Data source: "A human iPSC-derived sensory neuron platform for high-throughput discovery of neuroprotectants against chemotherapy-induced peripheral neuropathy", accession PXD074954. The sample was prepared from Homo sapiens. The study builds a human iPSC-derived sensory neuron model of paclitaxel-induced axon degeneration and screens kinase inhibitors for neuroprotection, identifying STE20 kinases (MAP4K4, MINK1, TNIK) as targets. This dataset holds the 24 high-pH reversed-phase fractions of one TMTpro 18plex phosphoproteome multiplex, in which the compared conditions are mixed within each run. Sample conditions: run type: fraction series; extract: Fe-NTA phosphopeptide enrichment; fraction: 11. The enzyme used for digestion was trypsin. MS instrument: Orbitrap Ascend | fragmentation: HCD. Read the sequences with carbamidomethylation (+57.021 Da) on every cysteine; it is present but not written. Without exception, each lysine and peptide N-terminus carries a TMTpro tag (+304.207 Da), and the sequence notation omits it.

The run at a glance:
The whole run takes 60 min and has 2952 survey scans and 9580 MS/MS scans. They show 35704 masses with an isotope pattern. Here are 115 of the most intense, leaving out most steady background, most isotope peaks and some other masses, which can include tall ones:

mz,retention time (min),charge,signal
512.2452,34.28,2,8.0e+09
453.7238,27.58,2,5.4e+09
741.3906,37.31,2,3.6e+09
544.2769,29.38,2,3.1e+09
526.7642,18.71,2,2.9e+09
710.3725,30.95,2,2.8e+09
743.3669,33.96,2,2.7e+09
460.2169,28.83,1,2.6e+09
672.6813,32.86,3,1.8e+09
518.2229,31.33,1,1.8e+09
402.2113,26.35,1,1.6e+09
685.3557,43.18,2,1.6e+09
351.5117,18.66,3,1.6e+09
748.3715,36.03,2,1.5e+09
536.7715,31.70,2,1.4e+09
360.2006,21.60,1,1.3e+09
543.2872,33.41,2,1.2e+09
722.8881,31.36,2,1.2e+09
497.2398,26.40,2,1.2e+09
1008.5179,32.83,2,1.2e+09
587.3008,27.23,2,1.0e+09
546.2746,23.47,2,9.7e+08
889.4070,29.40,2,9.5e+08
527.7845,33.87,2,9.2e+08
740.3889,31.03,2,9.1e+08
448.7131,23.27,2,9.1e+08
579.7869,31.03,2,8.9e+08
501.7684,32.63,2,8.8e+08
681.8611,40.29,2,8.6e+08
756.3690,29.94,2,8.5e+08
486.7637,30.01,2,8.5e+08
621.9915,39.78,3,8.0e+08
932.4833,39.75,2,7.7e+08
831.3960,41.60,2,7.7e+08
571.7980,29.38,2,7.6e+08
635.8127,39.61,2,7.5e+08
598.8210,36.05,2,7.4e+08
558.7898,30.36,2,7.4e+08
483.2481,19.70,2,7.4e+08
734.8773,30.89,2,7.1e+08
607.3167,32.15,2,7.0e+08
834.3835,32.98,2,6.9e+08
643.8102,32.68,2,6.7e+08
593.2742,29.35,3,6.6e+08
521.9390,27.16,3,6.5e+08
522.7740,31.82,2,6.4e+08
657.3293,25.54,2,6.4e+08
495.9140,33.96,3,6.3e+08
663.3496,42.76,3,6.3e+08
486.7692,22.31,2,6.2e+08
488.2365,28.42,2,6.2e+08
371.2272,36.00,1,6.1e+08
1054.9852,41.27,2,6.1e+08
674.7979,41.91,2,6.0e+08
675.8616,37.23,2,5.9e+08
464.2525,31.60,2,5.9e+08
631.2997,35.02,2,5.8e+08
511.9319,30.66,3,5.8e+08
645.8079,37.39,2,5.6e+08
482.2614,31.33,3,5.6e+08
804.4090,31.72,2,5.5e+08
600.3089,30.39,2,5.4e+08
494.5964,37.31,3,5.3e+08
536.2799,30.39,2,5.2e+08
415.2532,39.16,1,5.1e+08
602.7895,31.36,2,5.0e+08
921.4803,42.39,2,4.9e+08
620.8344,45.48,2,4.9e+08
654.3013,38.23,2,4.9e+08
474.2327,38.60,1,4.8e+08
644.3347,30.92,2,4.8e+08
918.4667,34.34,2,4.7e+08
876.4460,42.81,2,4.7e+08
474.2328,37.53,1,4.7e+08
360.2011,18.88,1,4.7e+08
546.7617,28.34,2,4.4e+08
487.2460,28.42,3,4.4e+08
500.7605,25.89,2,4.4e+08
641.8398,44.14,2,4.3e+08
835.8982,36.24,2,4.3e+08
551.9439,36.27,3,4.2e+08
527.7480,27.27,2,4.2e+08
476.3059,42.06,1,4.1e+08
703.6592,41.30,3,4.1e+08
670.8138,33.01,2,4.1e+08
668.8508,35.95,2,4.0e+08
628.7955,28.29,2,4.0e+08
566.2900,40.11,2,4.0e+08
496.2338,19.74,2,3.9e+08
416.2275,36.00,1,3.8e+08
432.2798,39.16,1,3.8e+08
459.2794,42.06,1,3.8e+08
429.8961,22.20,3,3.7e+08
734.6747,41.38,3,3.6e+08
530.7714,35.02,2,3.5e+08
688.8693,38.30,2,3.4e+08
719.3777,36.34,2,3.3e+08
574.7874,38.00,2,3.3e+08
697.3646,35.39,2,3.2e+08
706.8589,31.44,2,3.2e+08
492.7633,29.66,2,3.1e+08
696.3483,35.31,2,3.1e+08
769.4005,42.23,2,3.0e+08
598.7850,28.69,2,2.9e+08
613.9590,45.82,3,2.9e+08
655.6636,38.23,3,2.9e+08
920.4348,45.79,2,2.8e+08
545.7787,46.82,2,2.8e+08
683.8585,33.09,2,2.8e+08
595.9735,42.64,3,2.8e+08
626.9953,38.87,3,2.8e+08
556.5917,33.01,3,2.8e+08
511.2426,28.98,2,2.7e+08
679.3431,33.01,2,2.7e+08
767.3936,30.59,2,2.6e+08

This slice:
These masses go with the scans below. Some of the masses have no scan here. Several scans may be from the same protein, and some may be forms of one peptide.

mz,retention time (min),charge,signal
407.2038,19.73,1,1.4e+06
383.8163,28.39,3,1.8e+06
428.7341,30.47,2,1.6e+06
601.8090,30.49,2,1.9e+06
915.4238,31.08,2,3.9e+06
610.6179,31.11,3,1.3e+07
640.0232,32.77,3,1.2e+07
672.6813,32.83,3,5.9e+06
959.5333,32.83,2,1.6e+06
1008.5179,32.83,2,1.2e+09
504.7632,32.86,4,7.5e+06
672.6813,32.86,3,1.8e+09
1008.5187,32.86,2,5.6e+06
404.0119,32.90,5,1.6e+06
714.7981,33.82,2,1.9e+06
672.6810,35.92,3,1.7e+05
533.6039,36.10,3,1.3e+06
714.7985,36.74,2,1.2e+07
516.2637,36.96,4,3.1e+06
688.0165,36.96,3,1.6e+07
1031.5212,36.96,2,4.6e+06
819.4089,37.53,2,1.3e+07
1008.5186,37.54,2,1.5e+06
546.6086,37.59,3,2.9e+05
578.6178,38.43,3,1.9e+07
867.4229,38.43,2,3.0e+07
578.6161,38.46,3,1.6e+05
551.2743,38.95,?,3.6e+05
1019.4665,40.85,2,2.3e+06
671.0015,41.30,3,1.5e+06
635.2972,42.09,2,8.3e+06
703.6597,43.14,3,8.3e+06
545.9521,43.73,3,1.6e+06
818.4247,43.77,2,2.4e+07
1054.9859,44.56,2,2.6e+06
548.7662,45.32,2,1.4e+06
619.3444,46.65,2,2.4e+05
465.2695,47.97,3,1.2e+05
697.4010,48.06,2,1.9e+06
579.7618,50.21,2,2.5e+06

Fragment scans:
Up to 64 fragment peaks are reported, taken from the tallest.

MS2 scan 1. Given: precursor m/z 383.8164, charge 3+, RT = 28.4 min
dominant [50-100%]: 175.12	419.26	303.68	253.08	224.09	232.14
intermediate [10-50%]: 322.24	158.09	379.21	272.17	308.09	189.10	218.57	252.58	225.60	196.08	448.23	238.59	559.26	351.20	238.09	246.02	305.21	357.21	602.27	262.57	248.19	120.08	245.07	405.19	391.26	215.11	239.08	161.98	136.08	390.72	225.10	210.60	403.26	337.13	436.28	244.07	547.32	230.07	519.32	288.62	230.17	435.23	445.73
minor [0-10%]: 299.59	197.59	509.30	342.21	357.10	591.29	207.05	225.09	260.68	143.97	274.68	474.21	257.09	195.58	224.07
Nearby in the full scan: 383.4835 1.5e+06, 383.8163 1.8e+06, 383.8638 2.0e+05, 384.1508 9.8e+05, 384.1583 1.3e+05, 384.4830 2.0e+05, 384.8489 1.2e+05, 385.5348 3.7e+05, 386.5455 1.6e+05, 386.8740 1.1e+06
Ranking: not identified

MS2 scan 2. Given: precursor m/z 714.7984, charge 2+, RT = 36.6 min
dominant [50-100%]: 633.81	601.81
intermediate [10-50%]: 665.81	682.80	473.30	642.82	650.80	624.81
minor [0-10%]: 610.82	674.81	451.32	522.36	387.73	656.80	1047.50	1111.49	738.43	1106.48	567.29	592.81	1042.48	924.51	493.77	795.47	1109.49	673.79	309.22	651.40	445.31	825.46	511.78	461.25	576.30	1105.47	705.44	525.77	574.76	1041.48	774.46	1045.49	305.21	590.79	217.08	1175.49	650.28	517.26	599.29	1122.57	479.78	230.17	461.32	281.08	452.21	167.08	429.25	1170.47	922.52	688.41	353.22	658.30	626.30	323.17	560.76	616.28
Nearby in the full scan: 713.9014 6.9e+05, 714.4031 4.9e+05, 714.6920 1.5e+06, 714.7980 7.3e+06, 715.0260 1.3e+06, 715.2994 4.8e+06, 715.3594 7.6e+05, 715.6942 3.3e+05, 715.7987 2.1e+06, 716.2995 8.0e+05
Ranking: {"RLMS[+79.9663]M[+15.9949]EM[+15.9949]D": "fairly high"}
From: Prostaglandin F2 receptor negative regulator (PTGFRN, Q9P2B2)
Peak identities: 217.08: y2-CH4SO; 281.08: y2; 305.21: tag ion; 387.73: b4-H3PO4++; 461.25: b5-H3PO4++; 461.32: b1; 525.77: b6-H3PO4++; 574.76: b6++; 599.29: b7-H3PO4++; 665.81: precursor-H3PO4++; 682.80: precursor-CH4SO++; 688.41: b3-NH3; 705.44: b3; 774.46: b4-H3PO4

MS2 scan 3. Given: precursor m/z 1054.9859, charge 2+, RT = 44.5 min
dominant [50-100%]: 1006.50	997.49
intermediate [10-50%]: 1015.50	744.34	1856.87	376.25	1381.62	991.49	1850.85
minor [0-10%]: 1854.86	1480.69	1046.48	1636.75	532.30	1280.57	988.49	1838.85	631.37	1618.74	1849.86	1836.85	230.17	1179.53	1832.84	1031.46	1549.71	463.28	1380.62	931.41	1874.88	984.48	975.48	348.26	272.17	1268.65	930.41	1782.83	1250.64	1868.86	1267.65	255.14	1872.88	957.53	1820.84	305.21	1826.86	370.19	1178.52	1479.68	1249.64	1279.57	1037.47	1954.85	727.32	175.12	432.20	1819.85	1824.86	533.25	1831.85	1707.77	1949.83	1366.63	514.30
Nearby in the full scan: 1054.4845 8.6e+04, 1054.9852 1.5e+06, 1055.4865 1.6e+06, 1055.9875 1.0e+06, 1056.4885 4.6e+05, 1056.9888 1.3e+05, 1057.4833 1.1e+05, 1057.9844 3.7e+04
Ranking: {"ASS[+79.9663]VTTFTGEPNTCPR": "high"}
From: Cysteine-rich protein 2 (CRIP2, P52943)
Peak identities: 175.12: y1; 255.14: y2-NH3; 272.17: y2; 305.21: tag ion; 348.26: a1; 376.25: b1; 432.20: y3; 463.28: b2; 532.30: b3-H3PO4; 533.25: y4; 631.37: b4-H3PO4; 727.32: y6-NH3; 744.34: y6; 930.41: y8; 931.41: y8 isotope; 1031.46: y9; 1046.48: precursor-NH3++; 1178.52: y10; 1267.65: b10-H3PO4; 1268.65: b10-H3PO4 isotope; 1279.57: y11; 1380.62: y12; 1479.68: y13

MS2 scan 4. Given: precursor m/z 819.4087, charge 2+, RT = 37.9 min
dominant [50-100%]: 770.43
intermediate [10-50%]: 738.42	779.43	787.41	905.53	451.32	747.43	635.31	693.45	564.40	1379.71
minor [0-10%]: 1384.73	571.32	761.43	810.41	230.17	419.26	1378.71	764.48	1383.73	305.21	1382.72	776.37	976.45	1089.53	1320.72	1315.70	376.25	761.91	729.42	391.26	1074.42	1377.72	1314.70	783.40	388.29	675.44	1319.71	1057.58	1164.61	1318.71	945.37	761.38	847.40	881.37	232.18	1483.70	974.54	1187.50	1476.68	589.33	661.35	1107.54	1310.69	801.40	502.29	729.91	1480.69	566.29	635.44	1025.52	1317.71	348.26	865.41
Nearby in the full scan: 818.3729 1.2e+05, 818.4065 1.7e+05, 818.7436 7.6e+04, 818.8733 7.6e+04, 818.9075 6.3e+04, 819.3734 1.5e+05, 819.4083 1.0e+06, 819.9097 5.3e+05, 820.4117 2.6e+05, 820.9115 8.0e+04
Ranking: {"NM[+15.9949]S[+79.9663]PDEIK": "high"}
From: SAP30-binding protein (SAP30BP, Q9UHR5)
Peak identities: 305.21: tag ion; 391.26: a1; 419.26: b1; 451.32: y1; 502.29: b2-CH4SO; 564.40: y2; 566.29: b2; 635.31: b3-H3PO4; 675.44: y3-H2O; 693.45: y3; 770.43: precursor-H3PO4++; 787.41: precursor-CH4SO++; 810.41: precursor-H2O++; 847.40: b5-H3PO4; 881.37: b5-CH4SO; 905.53: y5; 945.37: b5; 974.54: y6-H3PO4; 1074.42: b6; 1187.50: b7

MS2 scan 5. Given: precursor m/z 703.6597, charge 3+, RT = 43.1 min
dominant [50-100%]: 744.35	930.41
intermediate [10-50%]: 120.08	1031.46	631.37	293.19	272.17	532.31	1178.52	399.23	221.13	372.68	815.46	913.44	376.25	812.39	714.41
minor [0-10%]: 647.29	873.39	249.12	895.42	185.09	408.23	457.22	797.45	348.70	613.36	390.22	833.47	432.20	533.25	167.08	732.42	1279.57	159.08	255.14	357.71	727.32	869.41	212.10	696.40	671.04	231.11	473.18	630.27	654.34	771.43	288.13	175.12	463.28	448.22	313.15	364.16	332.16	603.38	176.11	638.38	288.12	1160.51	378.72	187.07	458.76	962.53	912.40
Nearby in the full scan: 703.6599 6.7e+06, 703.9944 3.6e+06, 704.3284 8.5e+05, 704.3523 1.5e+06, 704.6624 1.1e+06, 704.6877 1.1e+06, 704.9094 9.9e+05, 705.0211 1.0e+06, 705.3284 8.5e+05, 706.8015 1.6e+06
The same neutral mass as scan 3, at another charge. The peaks in common include scan 3's y2, y3, y4, y6, y8, y9, y10 and y11.
Ranking: {"ASS[+79.9663]VTTFTGEPNTCPR": "fairly high"}
From: Cysteine-rich protein 2 (CRIP2, P52943)
Peak identities: 120.08: immonium F; 159.08: int TG; 175.12: y1; 187.07: int GE; 212.10: int PN; 221.13: int TF-CO; 231.11: int TF-H2O; 249.12: int TF; 255.14: y2-NH3; 272.17: y2; 288.12: int TGE; 313.15: int PNT; 364.16: y6-NH3++; 372.68: y6++; 376.25: b1; 432.20: y3; 463.28: b2; 473.18: int PNTC; 532.31: b3-H3PO4; 533.25: y4; 630.27: y5-NH3; 631.37: b4-H3PO4; 647.29: y5; 727.32: y6-NH3; 732.42: b5-H3PO4; 744.35: y6; 812.39: b5-H2O; 833.47: b6-H3PO4; 873.39: y7; 912.40: y8-H2O; 913.44: b6-H2O; 930.41: y8; 1031.46: y9; 1160.51: y10-H2O; 1178.52: y10; 1279.57: y11

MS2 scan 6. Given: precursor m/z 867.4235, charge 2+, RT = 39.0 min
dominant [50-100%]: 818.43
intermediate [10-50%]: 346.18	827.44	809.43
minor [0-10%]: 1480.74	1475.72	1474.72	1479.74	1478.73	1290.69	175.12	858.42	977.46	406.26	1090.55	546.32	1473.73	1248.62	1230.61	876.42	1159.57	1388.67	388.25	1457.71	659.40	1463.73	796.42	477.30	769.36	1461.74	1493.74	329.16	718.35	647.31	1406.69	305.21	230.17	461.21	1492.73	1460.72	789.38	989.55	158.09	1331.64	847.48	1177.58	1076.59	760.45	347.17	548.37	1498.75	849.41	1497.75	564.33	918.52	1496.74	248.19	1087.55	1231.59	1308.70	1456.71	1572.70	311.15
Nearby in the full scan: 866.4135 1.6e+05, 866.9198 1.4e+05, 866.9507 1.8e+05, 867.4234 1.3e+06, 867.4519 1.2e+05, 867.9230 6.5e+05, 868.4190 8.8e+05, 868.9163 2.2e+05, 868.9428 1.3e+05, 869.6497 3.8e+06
Ranking: {"TAS[+79.9663]LTSAASVDGNR": "fairly high", "T[+79.9663]ASLTSAASVDGNR": "very low"}
The peaks do not settle the modification site.
From: Protein NDRG2 (NDRG2, Q9UN36)
Peak identities, taking the likeliest candidate: 158.09: y1-NH3; 175.12: y1; 305.21: tag ion; 329.16: y3-NH3; 346.18: y3; 406.26: b1; 461.21: y4; 477.30: b2; 546.32: b3-H3PO4; 647.31: y6; 659.40: b4-H3PO4; 718.35: y7; 760.45: b5-H3PO4; 789.38: y8; 818.43: precursor-H3PO4++; 847.48: b6-H3PO4; 876.42: y9; 918.52: b7-H3PO4; 977.46: y10; 989.55: b8-H3PO4; 1076.59: b9-H3PO4; 1090.55: y11; 1159.57: y12-H3PO4; 1230.61: y13-H3PO4; 1290.69: b11-H3PO4; 1388.67: b11; 1461.74: b13-H3PO4

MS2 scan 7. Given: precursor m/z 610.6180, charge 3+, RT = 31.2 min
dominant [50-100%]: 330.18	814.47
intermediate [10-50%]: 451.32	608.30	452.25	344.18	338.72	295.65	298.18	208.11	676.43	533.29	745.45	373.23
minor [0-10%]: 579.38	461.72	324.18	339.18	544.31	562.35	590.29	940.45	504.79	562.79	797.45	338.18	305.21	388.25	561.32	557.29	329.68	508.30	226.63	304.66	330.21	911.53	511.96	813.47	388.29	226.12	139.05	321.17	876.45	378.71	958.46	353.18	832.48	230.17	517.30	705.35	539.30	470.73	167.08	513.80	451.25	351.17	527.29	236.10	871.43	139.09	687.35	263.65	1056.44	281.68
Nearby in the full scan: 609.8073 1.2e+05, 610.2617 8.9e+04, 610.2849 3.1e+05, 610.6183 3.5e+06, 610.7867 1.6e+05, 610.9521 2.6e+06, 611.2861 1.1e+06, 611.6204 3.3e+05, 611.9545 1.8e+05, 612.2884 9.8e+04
Ranking: {"M[+15.9949]SS[+79.9663]PPSS[+79.9663]PQK": "fairly high", "M[+15.9949]S[+79.9663]SPPSS[+79.9663]PQK": "very low"}
The peaks do not settle the modification site.
From: Fibronectin type-III domain-containing protein 3A (FNDC3A, Q9Y2H6)
Peak identities, taking the likeliest candidate: 281.68: y2-NH3++; 305.21: tag ion; 330.21: y3-NH3++; 338.72: y3++; 373.23: y4-H3PO4++; 451.32: y1; 452.25: b1; 513.80: y7-H3PO4++; 562.35: y2-NH3; 562.79: y7++; 579.38: y2; 608.30: b3-H3PO4; 676.43: y3; 705.35: b4-H3PO4; 745.45: y4-H3PO4; 832.48: y5-H3PO4; 1056.44: b7-H3PO4

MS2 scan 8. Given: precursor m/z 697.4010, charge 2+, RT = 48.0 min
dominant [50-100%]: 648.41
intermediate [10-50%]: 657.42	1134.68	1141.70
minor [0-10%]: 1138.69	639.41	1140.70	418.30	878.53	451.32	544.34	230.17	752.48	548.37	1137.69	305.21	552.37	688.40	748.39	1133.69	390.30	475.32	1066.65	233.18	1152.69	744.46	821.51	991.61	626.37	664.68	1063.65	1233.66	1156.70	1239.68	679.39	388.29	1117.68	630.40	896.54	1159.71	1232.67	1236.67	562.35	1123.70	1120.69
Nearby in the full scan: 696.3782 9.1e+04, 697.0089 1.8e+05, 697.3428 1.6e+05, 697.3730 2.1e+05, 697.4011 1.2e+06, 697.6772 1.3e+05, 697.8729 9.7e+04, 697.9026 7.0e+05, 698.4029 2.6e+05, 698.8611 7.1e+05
Ranking: {"LGS[+79.9663]LSTK": "high"}
From: Perilipin-2 (PLIN2, Q99541)
Peak identities: 305.21: tag ion; 390.30: a1; 418.30: b1; 451.32: y1; 475.32: b2; 544.34: b3-H3PO4; 552.37: y2; 648.41: precursor-H3PO4++; 657.42: b4-H3PO4; 688.40: precursor-H2O++; 744.46: b5-H3PO4; 752.48: y4; 821.51: y5-H3PO4; 878.53: y6-H3PO4

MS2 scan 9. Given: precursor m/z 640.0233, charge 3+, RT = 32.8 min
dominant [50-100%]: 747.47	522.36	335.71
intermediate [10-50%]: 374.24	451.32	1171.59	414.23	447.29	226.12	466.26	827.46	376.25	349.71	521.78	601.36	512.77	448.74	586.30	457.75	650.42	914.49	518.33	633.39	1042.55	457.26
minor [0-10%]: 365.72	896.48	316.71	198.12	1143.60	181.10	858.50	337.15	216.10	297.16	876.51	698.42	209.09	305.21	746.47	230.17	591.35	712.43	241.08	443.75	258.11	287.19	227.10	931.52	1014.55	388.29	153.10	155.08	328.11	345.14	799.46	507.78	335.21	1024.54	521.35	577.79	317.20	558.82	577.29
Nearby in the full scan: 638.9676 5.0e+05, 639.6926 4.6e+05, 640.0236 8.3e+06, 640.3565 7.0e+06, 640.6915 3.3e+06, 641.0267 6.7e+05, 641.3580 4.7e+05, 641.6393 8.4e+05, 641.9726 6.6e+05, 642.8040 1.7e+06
Ranking: {"AAAT[-18.0106]PESQEPQAK": "fairly high"}
From: MARCKS-related protein (MARCKSL1, P49006)
Peak identities: 153.10: int T[-18.0106]P-CO; 155.08: int AT[-18.0106]; 181.10: int T[-18.0106]P; 198.12: int PQ-CO; 209.09: int PE-H2O; 216.10: int SQ; 226.12: int PQ; 227.10: int PE; 258.11: int QE; 297.16: int PQA; 305.21: tag ion; 317.20: y3-NH3++; 345.14: int ESQ; 365.72: y4-NH3++; 374.24: y4++; 376.25: b1; 447.29: b2; 451.32: y1; 518.33: b3; 522.36: y2; 601.36: b4; 633.39: y3-NH3; 650.42: y3; 698.42: b5; 747.47: y4; 799.46: a6; 827.46: b6; 858.50: y5-H2O; 876.51: y5; 896.48: b7-H2O; 914.49: b7; 1014.55: a8; 1024.54: b8-H2O; 1042.55: b8; 1143.60: a9; 1171.59: b9

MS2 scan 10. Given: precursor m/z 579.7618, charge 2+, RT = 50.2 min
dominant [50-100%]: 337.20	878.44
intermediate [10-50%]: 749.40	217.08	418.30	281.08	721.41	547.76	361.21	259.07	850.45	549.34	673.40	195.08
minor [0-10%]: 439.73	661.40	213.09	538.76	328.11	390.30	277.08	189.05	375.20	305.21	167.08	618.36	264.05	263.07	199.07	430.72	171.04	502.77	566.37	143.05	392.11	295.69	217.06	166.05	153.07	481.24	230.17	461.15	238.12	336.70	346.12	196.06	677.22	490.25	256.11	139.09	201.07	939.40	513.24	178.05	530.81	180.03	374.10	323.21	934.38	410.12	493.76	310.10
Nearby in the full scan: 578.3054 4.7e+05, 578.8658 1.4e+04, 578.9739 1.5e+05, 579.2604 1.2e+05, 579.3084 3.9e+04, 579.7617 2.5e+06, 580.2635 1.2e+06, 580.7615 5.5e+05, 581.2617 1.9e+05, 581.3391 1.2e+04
Ranking: {"LMS[-18.0106]MEM[+15.9949]D": "fairly high"}
From: Prostaglandin F2 receptor negative regulator (PTGFRN, Q9P2B2)
Peak identities: 217.08: y2-CH4SO; 263.07: y2-H2O; 281.08: y2; 305.21: tag ion; 346.12: y3-CH4SO; 390.30: a1; 392.11: y3-H2O; 410.12: y3; 418.30: b1; 461.15: int MS[-18.0106]ME; 547.76: precursor-CH4SO++; 549.34: b2; 618.36: b3; 677.22: y6-CH4SO; 721.41: a4; 749.40: b4; 850.45: a5; 878.44: b5

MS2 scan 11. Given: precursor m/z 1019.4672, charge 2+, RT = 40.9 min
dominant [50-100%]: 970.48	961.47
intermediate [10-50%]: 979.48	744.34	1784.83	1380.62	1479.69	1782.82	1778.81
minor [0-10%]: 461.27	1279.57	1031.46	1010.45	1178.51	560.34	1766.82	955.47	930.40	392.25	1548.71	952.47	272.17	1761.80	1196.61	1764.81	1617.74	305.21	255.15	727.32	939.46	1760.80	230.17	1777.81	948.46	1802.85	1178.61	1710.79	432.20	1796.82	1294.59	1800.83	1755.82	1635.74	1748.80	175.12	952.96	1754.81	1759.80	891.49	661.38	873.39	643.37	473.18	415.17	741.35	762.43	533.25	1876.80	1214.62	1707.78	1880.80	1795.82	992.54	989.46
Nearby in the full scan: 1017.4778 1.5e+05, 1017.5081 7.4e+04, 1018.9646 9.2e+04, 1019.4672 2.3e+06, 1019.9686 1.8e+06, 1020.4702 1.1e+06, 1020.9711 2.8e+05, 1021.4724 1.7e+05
Against scan 3, the neutral mass is about 71.04 Da lighter. Recurring here: that scan's y3, y4, y6, y8, y9, y11, y12 and y13. Shifted by that mass: that scan's b2 to 392.25 (b1 here).
Ranking: {"SS[+79.9663]VTTFTGEPNTCPR": "high"}
From: Cysteine-rich protein 2 (CRIP2, P52943)
Peak identities: 175.12: y1; 255.15: y2-NH3; 272.17: y2; 305.21: tag ion; 392.25: b1; 415.17: y3-NH3; 432.20: y3; 461.27: b2-H3PO4; 473.18: int PNTC; 533.25: y4; 560.34: b3-H3PO4; 661.38: b4-H3PO4; 727.32: y6-NH3; 741.35: b4-H2O; 744.34: y6; 762.43: b5-H3PO4; 873.39: y7; 930.40: y8; 970.48: precursor-H3PO4++; 989.46: b6-H2O; 1010.45: precursor-H2O++; 1031.46: y9; 1196.61: b9-H3PO4; 1279.57: y11; 1294.59: b9; 1380.62: y12; 1479.69: y13; 1548.71: y14-H3PO4

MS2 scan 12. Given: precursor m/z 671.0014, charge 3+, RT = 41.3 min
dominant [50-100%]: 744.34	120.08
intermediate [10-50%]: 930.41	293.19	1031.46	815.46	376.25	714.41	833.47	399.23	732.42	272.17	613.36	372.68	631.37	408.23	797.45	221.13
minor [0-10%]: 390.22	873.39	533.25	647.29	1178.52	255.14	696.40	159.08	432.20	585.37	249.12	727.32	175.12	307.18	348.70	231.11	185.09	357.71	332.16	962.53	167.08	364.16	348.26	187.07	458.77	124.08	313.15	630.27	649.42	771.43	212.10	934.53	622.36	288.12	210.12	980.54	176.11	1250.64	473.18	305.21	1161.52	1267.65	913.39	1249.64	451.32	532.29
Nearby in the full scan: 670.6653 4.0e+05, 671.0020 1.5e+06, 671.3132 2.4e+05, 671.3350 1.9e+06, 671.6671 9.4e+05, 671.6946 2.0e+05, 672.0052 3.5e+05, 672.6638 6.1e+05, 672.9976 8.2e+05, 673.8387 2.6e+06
Ranking: {"ASS[-18.0106]VTTFTGEPNTCPR": "low", "AS[-18.0106]SVTTFTGEPNTCPR": "low"}
The peaks do not settle the modification site.
From: Cysteine-rich protein 2 (CRIP2, P52943)
Peak identities, taking the likeliest candidate: 120.08: immonium F; 159.08: int TG; 175.12: y1; 187.07: int GE; 212.10: int PN; 221.13: int TF-CO; 231.11: int TF-H2O; 249.12: int TF; 255.14: y2-NH3; 272.17: y2; 288.12: int TGE; 305.21: tag ion; 313.15: int PNT; 348.26: a1; 364.16: y6-NH3++; 372.68: y6++; 376.25: b1; 432.20: y3; 473.18: int PNTC; 533.25: y4; 613.36: b4-H2O; 630.27: y5-NH3; 631.37: b4; 647.29: y5; 714.41: b5-H2O; 727.32: y6-NH3; 732.42: b5; 744.34: y6; 815.46: b6-H2O; 833.47: b6; 873.39: y7; 913.39: y8-NH3; 930.41: y8; 962.53: b7-H2O; 980.54: b7; 1031.46: y9; 1178.52: y10; 1249.64: b10-H2O; 1250.64: b10-H2O isotope; 1267.65: b10

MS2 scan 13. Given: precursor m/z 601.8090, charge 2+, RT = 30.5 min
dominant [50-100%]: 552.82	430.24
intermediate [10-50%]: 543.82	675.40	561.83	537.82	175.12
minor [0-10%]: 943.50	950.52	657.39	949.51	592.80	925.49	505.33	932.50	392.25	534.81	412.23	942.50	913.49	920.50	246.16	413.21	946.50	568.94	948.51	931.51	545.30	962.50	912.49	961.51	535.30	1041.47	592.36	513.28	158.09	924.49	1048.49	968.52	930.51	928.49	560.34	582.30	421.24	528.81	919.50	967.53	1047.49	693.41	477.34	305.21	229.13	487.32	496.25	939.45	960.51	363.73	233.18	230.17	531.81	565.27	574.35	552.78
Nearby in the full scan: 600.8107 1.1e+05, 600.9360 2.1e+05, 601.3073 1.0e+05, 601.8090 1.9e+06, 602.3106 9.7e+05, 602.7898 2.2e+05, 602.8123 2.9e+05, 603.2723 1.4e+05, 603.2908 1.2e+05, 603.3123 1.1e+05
Ranking: {"SIST[+79.9663]PSAR": "high"}
From: C-myc promoter-binding protein (DENND4A, Q7Z401)
Peak identities: 158.09: y1-NH3; 175.12: y1; 229.13: y2-NH3; 246.16: y2; 305.21: tag ion; 392.25: b1; 412.23: y4-H2O; 413.21: y4-NH3; 430.24: y4; 477.34: a2; 487.32: b2-H2O; 505.33: b2; 513.28: y5-H3PO4; 552.82: precursor-H3PO4++; 574.35: b3-H2O; 592.36: b3; 592.80: precursor-H2O++; 675.40: b4-H3PO4; 939.45: b6-H2O

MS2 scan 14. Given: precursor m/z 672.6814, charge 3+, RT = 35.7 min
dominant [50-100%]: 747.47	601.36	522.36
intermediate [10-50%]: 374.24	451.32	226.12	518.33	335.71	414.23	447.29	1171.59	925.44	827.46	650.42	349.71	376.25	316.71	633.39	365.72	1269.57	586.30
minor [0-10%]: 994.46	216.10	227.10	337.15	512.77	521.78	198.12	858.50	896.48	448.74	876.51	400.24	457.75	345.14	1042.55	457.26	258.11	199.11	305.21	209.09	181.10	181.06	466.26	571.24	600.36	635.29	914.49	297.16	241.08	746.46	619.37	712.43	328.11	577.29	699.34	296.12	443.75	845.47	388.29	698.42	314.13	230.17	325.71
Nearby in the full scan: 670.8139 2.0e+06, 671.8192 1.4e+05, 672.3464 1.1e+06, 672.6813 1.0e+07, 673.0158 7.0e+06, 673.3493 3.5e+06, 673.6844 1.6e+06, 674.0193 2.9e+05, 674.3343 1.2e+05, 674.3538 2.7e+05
Compared with scan 9, this peptide measures about 97.97 Da heavier. Recurring here: scan 9's b2, b3, y1, y2, y3, y4, y4++ and y5. Moved by the same mass: that scan's b4 to 699.34, b6 to 925.44, b9 to 1269.57.
Ranking: {"AAAT[+79.9663]PESQEPQAK": "high"}
From: MARCKS-related protein (MARCKSL1, P49006)
Peak identities: 198.12: int PQ-CO; 199.11: int PE-CO; 209.09: int PE-H2O; 216.10: int SQ; 226.12: int PQ; 227.10: int PE; 258.11: int QE; 296.12: int PES-H2O; 297.16: int PQA; 305.21: tag ion; 314.13: int PES; 325.71: y3++; 345.14: int ESQ; 365.72: y4-NH3++; 374.24: y4++; 376.25: b1; 447.29: b2; 451.32: y1; 518.33: b3; 522.36: y2; 571.24: int PESQE; 601.36: b4-H3PO4; 633.39: y3-NH3; 650.42: y3; 698.42: b5-H3PO4; 699.34: b4; 747.47: y4; 827.46: b6-H3PO4; 858.50: y5-H2O; 876.51: y5; 914.49: b7-H3PO4; 925.44: b6; 994.46: b7-H2O; 1042.55: b8-H3PO4; 1171.59: b9-H3PO4; 1269.57: b9

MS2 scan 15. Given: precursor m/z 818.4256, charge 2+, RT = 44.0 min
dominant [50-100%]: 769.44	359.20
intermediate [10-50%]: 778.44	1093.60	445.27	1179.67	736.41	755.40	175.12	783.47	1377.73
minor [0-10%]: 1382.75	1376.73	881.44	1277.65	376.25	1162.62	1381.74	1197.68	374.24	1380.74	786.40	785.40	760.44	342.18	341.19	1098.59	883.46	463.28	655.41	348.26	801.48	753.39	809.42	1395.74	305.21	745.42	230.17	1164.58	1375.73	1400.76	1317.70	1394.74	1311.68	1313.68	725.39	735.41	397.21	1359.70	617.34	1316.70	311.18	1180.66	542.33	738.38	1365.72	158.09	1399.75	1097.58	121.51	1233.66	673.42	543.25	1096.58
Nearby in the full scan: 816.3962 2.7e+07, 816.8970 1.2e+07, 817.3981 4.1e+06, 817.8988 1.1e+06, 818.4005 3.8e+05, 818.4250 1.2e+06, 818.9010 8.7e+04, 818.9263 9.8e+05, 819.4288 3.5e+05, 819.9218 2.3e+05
Ranking: {"AS[+79.9663]PIQPALDPSR": "high"}
From: Sphingosine 1-phosphate receptor 3 (S1PR3, Q99500)
Peak identities: 158.09: y1-NH3; 175.12: y1; 305.21: tag ion; 341.19: y3-H2O; 342.18: y3-NH3; 348.26: a1; 359.20: y3; 376.25: b1; 397.21: int PALD; 445.27: b2-H3PO4; 542.33: b3-H3PO4; 543.25: b2; 655.41: b4-H3PO4; 725.39: a4; 738.38: y7-NH3; 753.39: b4; 755.40: y7; 769.44: precursor-H3PO4++; 783.47: b5-H3PO4; 809.42: precursor-H2O++; 881.44: b5; 883.46: y8; 1093.60: y10; 1162.62: b8; 1179.67: b9-H3PO4; 1277.65: b9

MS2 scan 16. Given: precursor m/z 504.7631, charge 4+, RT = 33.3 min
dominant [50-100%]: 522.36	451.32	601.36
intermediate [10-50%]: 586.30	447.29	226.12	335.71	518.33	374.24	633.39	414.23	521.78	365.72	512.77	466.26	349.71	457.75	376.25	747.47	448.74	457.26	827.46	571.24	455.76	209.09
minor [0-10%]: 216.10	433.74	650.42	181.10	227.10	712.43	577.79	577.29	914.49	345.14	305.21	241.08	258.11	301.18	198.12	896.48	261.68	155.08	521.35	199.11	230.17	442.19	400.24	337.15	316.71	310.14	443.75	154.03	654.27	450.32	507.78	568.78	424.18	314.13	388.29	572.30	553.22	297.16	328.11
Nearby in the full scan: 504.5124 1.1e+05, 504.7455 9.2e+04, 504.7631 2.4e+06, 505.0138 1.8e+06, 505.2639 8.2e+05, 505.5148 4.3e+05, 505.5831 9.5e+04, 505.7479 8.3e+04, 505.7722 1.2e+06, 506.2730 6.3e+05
Same neutral mass as scan 14, at another charge, but 2 min earlier. The peaks in common include that scan's b1, b2, b3, y1, y2, y3, y4 and y4++.
Ranking: {"AAAT[+79.9663]PESQEPQAK": "high"}
From: MARCKS-related protein (MARCKSL1, P49006)
Peak identities: 198.12: int PQ-CO; 199.11: int PE-CO; 209.09: int PE-H2O; 216.10: int SQ; 226.12: int PQ; 227.10: int PE; 258.11: int QE; 261.68: y2++; 297.16: int PQA; 305.21: tag ion; 314.13: int PES; 345.14: int ESQ; 365.72: y4-NH3++; 374.24: y4++; 376.25: b1; 442.19: int PESQ; 447.29: b2; 451.32: y1; 518.33: b3; 522.36: y2; 571.24: int PESQE; 601.36: b4-H3PO4; 633.39: y3-NH3; 650.42: y3; 747.47: y4; 827.46: b6-H3PO4; 914.49: b7-H3PO4

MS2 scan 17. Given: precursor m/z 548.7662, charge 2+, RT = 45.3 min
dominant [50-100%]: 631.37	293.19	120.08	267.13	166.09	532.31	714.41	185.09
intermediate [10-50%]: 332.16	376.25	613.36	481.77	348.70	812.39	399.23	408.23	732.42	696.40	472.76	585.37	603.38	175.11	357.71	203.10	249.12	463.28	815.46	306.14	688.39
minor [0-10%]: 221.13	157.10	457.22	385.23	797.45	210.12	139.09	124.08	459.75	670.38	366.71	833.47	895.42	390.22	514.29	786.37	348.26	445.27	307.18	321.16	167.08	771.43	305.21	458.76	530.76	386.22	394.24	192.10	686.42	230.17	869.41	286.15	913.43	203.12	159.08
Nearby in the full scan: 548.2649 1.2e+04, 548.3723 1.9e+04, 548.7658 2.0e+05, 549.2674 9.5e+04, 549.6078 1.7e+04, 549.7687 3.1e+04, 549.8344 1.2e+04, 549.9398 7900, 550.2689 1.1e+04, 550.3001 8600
Compared with scan 3, this peptide measures about 1012.44 Da lighter. The peaks in common include that scan's b1 and b2. Shifted by that mass: that scan's y10 to 166.09 (y1 here), y11 to 267.13 (y2 here).
Ranking: {"ASS[+79.9663]VTTF": "high"}
From: Cysteine-rich protein 2 (CRIP2, P52943) (or a close relative)
Peak identities: 120.08: immonium F; 166.09: y1; 175.11: int TT-CO; 185.09: int TT-H2O; 203.10: int TT; 249.12: y2-H2O; 267.13: y2; 305.21: tag ion; 348.26: a1; 376.25: b1; 445.27: b2-H2O; 463.28: b2; 532.31: b3-H3PO4; 631.37: b4-H3PO4; 732.42: b5-H3PO4; 812.39: b5-H2O; 833.47: b6-H3PO4; 913.43: b6-H2O

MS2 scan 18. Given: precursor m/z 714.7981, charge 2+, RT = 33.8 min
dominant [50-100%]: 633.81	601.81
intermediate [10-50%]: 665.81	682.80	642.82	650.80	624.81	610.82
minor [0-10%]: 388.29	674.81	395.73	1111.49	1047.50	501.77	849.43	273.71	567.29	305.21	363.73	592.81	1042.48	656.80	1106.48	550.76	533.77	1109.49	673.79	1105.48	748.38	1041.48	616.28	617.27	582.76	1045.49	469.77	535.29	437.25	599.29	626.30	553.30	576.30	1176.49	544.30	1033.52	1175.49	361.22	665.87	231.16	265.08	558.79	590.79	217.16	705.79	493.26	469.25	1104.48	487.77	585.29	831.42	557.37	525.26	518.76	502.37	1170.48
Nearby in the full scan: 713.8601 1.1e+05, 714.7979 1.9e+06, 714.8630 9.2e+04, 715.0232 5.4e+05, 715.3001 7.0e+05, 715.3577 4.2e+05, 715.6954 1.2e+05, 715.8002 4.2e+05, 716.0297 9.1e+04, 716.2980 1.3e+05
Ranking: {"RLM[+15.9949]S[+79.9663]M[+15.9949]EMD": "fairly high"}
From: Prostaglandin F2 receptor negative regulator (PTGFRN, Q9P2B2)
Peak identities: 265.08: y2; 305.21: tag ion; 395.73: b4-H3PO4++; 469.25: b5-H3PO4++; 533.77: b6-H3PO4++; 557.37: b2-NH3; 582.76: b6++; 599.29: b7-H3PO4++; 665.81: precursor-H3PO4++; 682.80: precursor-CH4SO++; 705.79: precursor-H2O++

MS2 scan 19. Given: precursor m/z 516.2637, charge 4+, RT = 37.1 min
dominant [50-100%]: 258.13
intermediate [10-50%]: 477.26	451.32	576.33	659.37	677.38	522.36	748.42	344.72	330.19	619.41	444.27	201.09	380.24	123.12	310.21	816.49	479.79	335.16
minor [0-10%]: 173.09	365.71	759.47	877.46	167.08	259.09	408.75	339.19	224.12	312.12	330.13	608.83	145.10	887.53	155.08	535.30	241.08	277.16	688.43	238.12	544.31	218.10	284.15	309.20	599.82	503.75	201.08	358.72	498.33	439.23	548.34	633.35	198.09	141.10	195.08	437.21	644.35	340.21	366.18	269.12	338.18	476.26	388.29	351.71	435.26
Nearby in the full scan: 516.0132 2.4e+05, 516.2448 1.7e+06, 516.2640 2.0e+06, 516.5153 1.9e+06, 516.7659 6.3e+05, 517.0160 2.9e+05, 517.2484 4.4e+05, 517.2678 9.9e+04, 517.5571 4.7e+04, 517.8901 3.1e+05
Ranking: {"GDVTAEEAAGAS[+79.9663]PAK": "high"}
From: MARCKS-related protein (MARCKSL1, P49006)
Peak identities: 145.10: int TA-CO; 155.08: int TA-H2O; 173.09: int TA; 201.09: int AE; 241.08: int EE-H2O; 259.09: int EE; 310.21: y3++; 312.12: int AEE-H2O; 330.13: int AEE; 344.72: y4-H3PO4++; 380.24: y5-H3PO4++; 408.75: y6-H3PO4++; 444.27: y7-H3PO4++; 451.32: y1; 477.26: b2; 479.79: y8-H3PO4++; 522.36: y2; 544.31: y9-H3PO4++; 548.34: a3; 576.33: b3; 608.83: y10-H3PO4++; 619.41: y3; 644.35: y11-H3PO4++; 659.37: b4-H2O; 677.38: b4; 688.43: y4-H3PO4; 748.42: b5; 759.47: y5-H3PO4; 816.49: y6-H3PO4; 877.46: b6; 887.53: y7-H3PO4

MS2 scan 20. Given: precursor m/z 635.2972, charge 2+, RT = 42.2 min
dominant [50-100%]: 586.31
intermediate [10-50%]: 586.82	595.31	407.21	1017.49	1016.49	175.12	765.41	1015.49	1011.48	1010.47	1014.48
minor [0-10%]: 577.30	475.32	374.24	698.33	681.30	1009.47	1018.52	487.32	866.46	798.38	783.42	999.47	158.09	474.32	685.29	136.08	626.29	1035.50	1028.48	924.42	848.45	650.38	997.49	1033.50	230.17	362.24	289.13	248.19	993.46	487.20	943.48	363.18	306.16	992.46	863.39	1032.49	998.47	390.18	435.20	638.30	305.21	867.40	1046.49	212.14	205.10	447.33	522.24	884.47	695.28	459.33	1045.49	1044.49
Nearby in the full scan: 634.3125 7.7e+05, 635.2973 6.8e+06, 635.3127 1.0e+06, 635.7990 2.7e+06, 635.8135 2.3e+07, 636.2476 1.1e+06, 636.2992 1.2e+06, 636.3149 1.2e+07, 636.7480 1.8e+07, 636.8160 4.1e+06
Ranking: {"S[+79.9663]IYDTMR": "high"}
From: Microtubule-actin cross-linking factor 1, isoforms 6/7 (MACF1, O94854)
Peak identities: 136.08: immonium Y; 158.09: y1-NH3; 175.12: y1; 289.13: y2-NH3; 305.21: tag ion; 306.16: y2; 390.18: y3-NH3; 407.21: y3; 487.32: b2-H3PO4; 522.24: y4; 586.31: precursor-H3PO4++; 626.29: precursor-H2O++; 650.38: b3-H3PO4; 685.29: y5; 765.41: b4-H3PO4; 798.38: y6; 863.39: b4; 866.46: b5-H3PO4; 997.49: b6-H3PO4

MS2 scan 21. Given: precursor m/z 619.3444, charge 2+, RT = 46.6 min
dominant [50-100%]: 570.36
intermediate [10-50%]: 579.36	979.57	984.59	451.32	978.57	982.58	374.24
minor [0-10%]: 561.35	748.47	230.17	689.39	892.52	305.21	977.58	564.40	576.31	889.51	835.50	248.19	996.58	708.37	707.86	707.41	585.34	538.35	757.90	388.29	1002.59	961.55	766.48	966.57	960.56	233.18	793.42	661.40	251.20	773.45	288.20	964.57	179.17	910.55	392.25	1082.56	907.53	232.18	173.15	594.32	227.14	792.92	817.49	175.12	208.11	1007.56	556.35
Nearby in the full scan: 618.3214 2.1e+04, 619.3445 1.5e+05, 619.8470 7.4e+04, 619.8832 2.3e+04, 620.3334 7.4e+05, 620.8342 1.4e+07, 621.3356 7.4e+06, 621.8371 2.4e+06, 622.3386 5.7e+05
Ranking: unassigned

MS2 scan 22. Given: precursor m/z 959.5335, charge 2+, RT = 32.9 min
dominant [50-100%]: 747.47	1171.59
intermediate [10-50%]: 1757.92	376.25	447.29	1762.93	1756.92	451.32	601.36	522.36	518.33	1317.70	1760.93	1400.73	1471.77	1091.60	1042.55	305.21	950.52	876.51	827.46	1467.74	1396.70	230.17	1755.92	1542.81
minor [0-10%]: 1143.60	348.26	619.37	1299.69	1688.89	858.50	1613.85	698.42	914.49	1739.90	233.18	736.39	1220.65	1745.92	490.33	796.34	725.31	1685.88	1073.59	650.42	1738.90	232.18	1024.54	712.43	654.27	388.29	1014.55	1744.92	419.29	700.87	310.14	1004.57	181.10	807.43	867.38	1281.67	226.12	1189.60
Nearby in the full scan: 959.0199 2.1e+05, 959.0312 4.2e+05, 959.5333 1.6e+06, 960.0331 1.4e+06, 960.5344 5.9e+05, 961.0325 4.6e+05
The same neutral mass as scan 9, in a different charge state and at about the same time. The peaks in common include scan 9's b7, b8, b9, y1, y2, y3, y4 and y5.
Ranking: {"AAAT[-18.0106]PESQEPQAK": "low", "AAATPE[-18.0106]SQEPQAK": "very low"}
The peaks do not settle the modification site.
From: MARCKS-related protein (MARCKSL1, P49006), if the peptide is right
Peak identities, taking the likeliest candidate: 181.10: int T[-18.0106]P; 226.12: int PQ; 305.21: tag ion; 310.14: int T[-18.0106]PE; 348.26: a1; 376.25: b1; 419.29: a2; 447.29: b2; 451.32: y1; 490.33: a3; 518.33: b3; 522.36: y2; 601.36: b4; 650.42: y3; 698.42: b5; 700.87: y10++; 736.39: y11++; 747.47: y4; 827.46: b6; 858.50: y5-H2O; 876.51: y5; 914.49: b7; 950.52: precursor-H2O++; 1004.57: y6; 1014.55: a8; 1024.54: b8-H2O; 1042.55: b8; 1073.59: y7-H2O; 1091.60: y7; 1143.60: a9; 1171.59: b9; 1220.65: y8; 1299.69: y9-H2O; 1317.70: y9; 1396.70: b11; 1400.73: y10; 1467.74: b12; 1471.77: y11; 1542.81: y12

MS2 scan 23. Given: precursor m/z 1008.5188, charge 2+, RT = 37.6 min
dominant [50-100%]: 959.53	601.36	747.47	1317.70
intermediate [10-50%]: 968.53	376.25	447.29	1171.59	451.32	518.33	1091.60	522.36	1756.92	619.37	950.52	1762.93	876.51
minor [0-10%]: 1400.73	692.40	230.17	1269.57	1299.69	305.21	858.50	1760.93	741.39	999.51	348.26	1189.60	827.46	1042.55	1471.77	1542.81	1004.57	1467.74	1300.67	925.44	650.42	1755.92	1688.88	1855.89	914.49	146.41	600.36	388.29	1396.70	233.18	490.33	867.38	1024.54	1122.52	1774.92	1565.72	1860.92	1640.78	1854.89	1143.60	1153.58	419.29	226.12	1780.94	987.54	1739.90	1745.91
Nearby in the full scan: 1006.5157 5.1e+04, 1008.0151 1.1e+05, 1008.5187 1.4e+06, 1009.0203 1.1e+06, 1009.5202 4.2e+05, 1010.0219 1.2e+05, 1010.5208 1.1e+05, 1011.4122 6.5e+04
Same neutral mass as scan 16, at another charge, but 4 min later. Shared peaks include scan 16's b1, b2, b3, y1, y2, y3 and y4.
Ranking: {"AAAT[+79.9663]PESQEPQAK": "high"}
From: MARCKS-related protein (MARCKSL1, P49006)
Peak identities: 226.12: int PQ; 305.21: tag ion; 348.26: a1; 376.25: b1; 419.29: a2; 447.29: b2; 451.32: y1; 490.33: a3; 518.33: b3; 522.36: y2; 601.36: b4-H3PO4; 650.42: y3; 747.47: y4; 827.46: b6-H3PO4; 858.50: y5-H2O; 876.51: y5; 914.49: b7-H3PO4; 925.44: b6; 959.53: precursor-H3PO4++; 987.54: y6-NH3; 999.51: precursor-H2O++; 1004.57: y6; 1042.55: b8-H3PO4; 1091.60: y7; 1122.52: b8-H2O; 1171.59: b9-H3PO4; 1269.57: b9; 1299.69: y9-H2O; 1300.67: y9-NH3; 1317.70: y9; 1396.70: b11-H3PO4; 1400.73: y10-H3PO4; 1467.74: b12-H3PO4; 1471.77: y11-H3PO4; 1542.81: y12-H3PO4; 1565.72: b12; 1640.78: y12

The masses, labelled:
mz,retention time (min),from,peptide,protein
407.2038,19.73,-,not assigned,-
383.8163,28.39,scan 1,not assigned,-
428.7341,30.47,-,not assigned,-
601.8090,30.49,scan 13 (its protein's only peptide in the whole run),SIST[+79.9663]PSAR,DENND4A (rests on one peptide)
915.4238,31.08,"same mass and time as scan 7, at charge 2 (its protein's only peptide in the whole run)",M[+15.9949]SS[+79.9663]PPSS[+79.9663]PQK (site uncertain),FNDC3A (rests on one peptide)
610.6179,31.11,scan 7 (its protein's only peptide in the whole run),M[+15.9949]SS[+79.9663]PPSS[+79.9663]PQK (site uncertain),FNDC3A (rests on one peptide)
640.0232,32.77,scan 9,AAAT[-18.0106]PESQEPQAK,MARCKSL1
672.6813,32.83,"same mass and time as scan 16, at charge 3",AAAT[+79.9663]PESQEPQAK,MARCKSL1
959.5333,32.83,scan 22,AAAT[-18.0106]PESQEPQAK (uncertain),"MARCKSL1, if the peptide is right"
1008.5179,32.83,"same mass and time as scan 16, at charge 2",AAAT[+79.9663]PESQEPQAK,MARCKSL1
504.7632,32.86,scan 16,AAAT[+79.9663]PESQEPQAK,MARCKSL1
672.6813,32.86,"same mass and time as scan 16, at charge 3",AAAT[+79.9663]PESQEPQAK,MARCKSL1
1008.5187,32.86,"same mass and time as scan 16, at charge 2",AAAT[+79.9663]PESQEPQAK,MARCKSL1
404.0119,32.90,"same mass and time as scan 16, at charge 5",AAAT[+79.9663]PESQEPQAK,MARCKSL1
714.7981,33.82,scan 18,RLM[+15.9949]S[+79.9663]M[+15.9949]EMD,PTGFRN
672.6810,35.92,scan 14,AAAT[+79.9663]PESQEPQAK,MARCKSL1
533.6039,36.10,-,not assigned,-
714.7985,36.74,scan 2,RLMS[+79.9663]M[+15.9949]EM[+15.9949]D,PTGFRN
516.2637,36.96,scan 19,GDVTAEEAAGAS[+79.9663]PAK,MARCKSL1
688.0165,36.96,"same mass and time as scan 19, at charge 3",GDVTAEEAAGAS[+79.9663]PAK,MARCKSL1
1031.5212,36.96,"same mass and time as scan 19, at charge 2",GDVTAEEAAGAS[+79.9663]PAK,MARCKSL1
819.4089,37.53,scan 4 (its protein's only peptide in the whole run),NM[+15.9949]S[+79.9663]PDEIK,SAP30BP (rests on one peptide)
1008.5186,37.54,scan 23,AAAT[+79.9663]PESQEPQAK,MARCKSL1
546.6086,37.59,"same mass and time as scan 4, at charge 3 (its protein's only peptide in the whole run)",NM[+15.9949]S[+79.9663]PDEIK,SAP30BP (rests on one peptide)
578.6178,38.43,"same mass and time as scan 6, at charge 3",TAS[+79.9663]LTSAASVDGNR (site uncertain),NDRG2
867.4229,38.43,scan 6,TAS[+79.9663]LTSAASVDGNR (site uncertain),NDRG2
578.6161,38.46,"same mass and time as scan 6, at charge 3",TAS[+79.9663]LTSAASVDGNR (site uncertain),NDRG2
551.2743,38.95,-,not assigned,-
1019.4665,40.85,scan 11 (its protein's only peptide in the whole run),SS[+79.9663]VTTFTGEPNTCPR,CRIP2 (rests on one peptide)
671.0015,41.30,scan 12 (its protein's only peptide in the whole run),ASS[-18.0106]VTTFTGEPNTCPR (site uncertain),CRIP2 (rests on one peptide)
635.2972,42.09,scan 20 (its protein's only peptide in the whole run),S[+79.9663]IYDTMR,MACF1 (rests on one peptide)
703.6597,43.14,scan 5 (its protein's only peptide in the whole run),ASS[+79.9663]VTTFTGEPNTCPR,CRIP2 (rests on one peptide)
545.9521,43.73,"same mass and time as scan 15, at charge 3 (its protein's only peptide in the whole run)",AS[+79.9663]PIQPALDPSR,S1PR3 (rests on one peptide)
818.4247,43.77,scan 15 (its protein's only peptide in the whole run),AS[+79.9663]PIQPALDPSR,S1PR3 (rests on one peptide)
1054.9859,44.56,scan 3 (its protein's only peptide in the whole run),ASS[+79.9663]VTTFTGEPNTCPR,CRIP2 (rests on one peptide)
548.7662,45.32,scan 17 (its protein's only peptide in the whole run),ASS[+79.9663]VTTF,CRIP2 (or a close relative) (rests on one peptide)
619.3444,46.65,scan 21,not assigned,-
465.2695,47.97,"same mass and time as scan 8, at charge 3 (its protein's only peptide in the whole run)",LGS[+79.9663]LSTK,PLIN2 (rests on one peptide)
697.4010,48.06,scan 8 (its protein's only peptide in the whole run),LGS[+79.9663]LSTK,PLIN2 (rests on one peptide)
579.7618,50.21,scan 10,LMS[-18.0106]MEM[+15.9949]D,PTGFRN

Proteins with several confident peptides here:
- Scans 2, 10 and 18: 2 peptides of Prostaglandin F2 receptor negative regulator (PTGFRN, Q9P2B2). These scans cover residues 872-879 of its 879 residues.
- Scans 3, 5, 11, 12 and 17: 3 peptides of Cysteine-rich protein 2 (CRIP2, P52943). These scans cover residues 113-128 of its 208 residues. 1 of the peptides could also come from a close relative.
- Scans 9, 14, 16, 19 and 23: 2 peptides of MARCKS-related protein (MARCKSL1, P49006). These scans cover residues 11-25 and 145-157 of its 195 residues. Scan 22 may belong here too.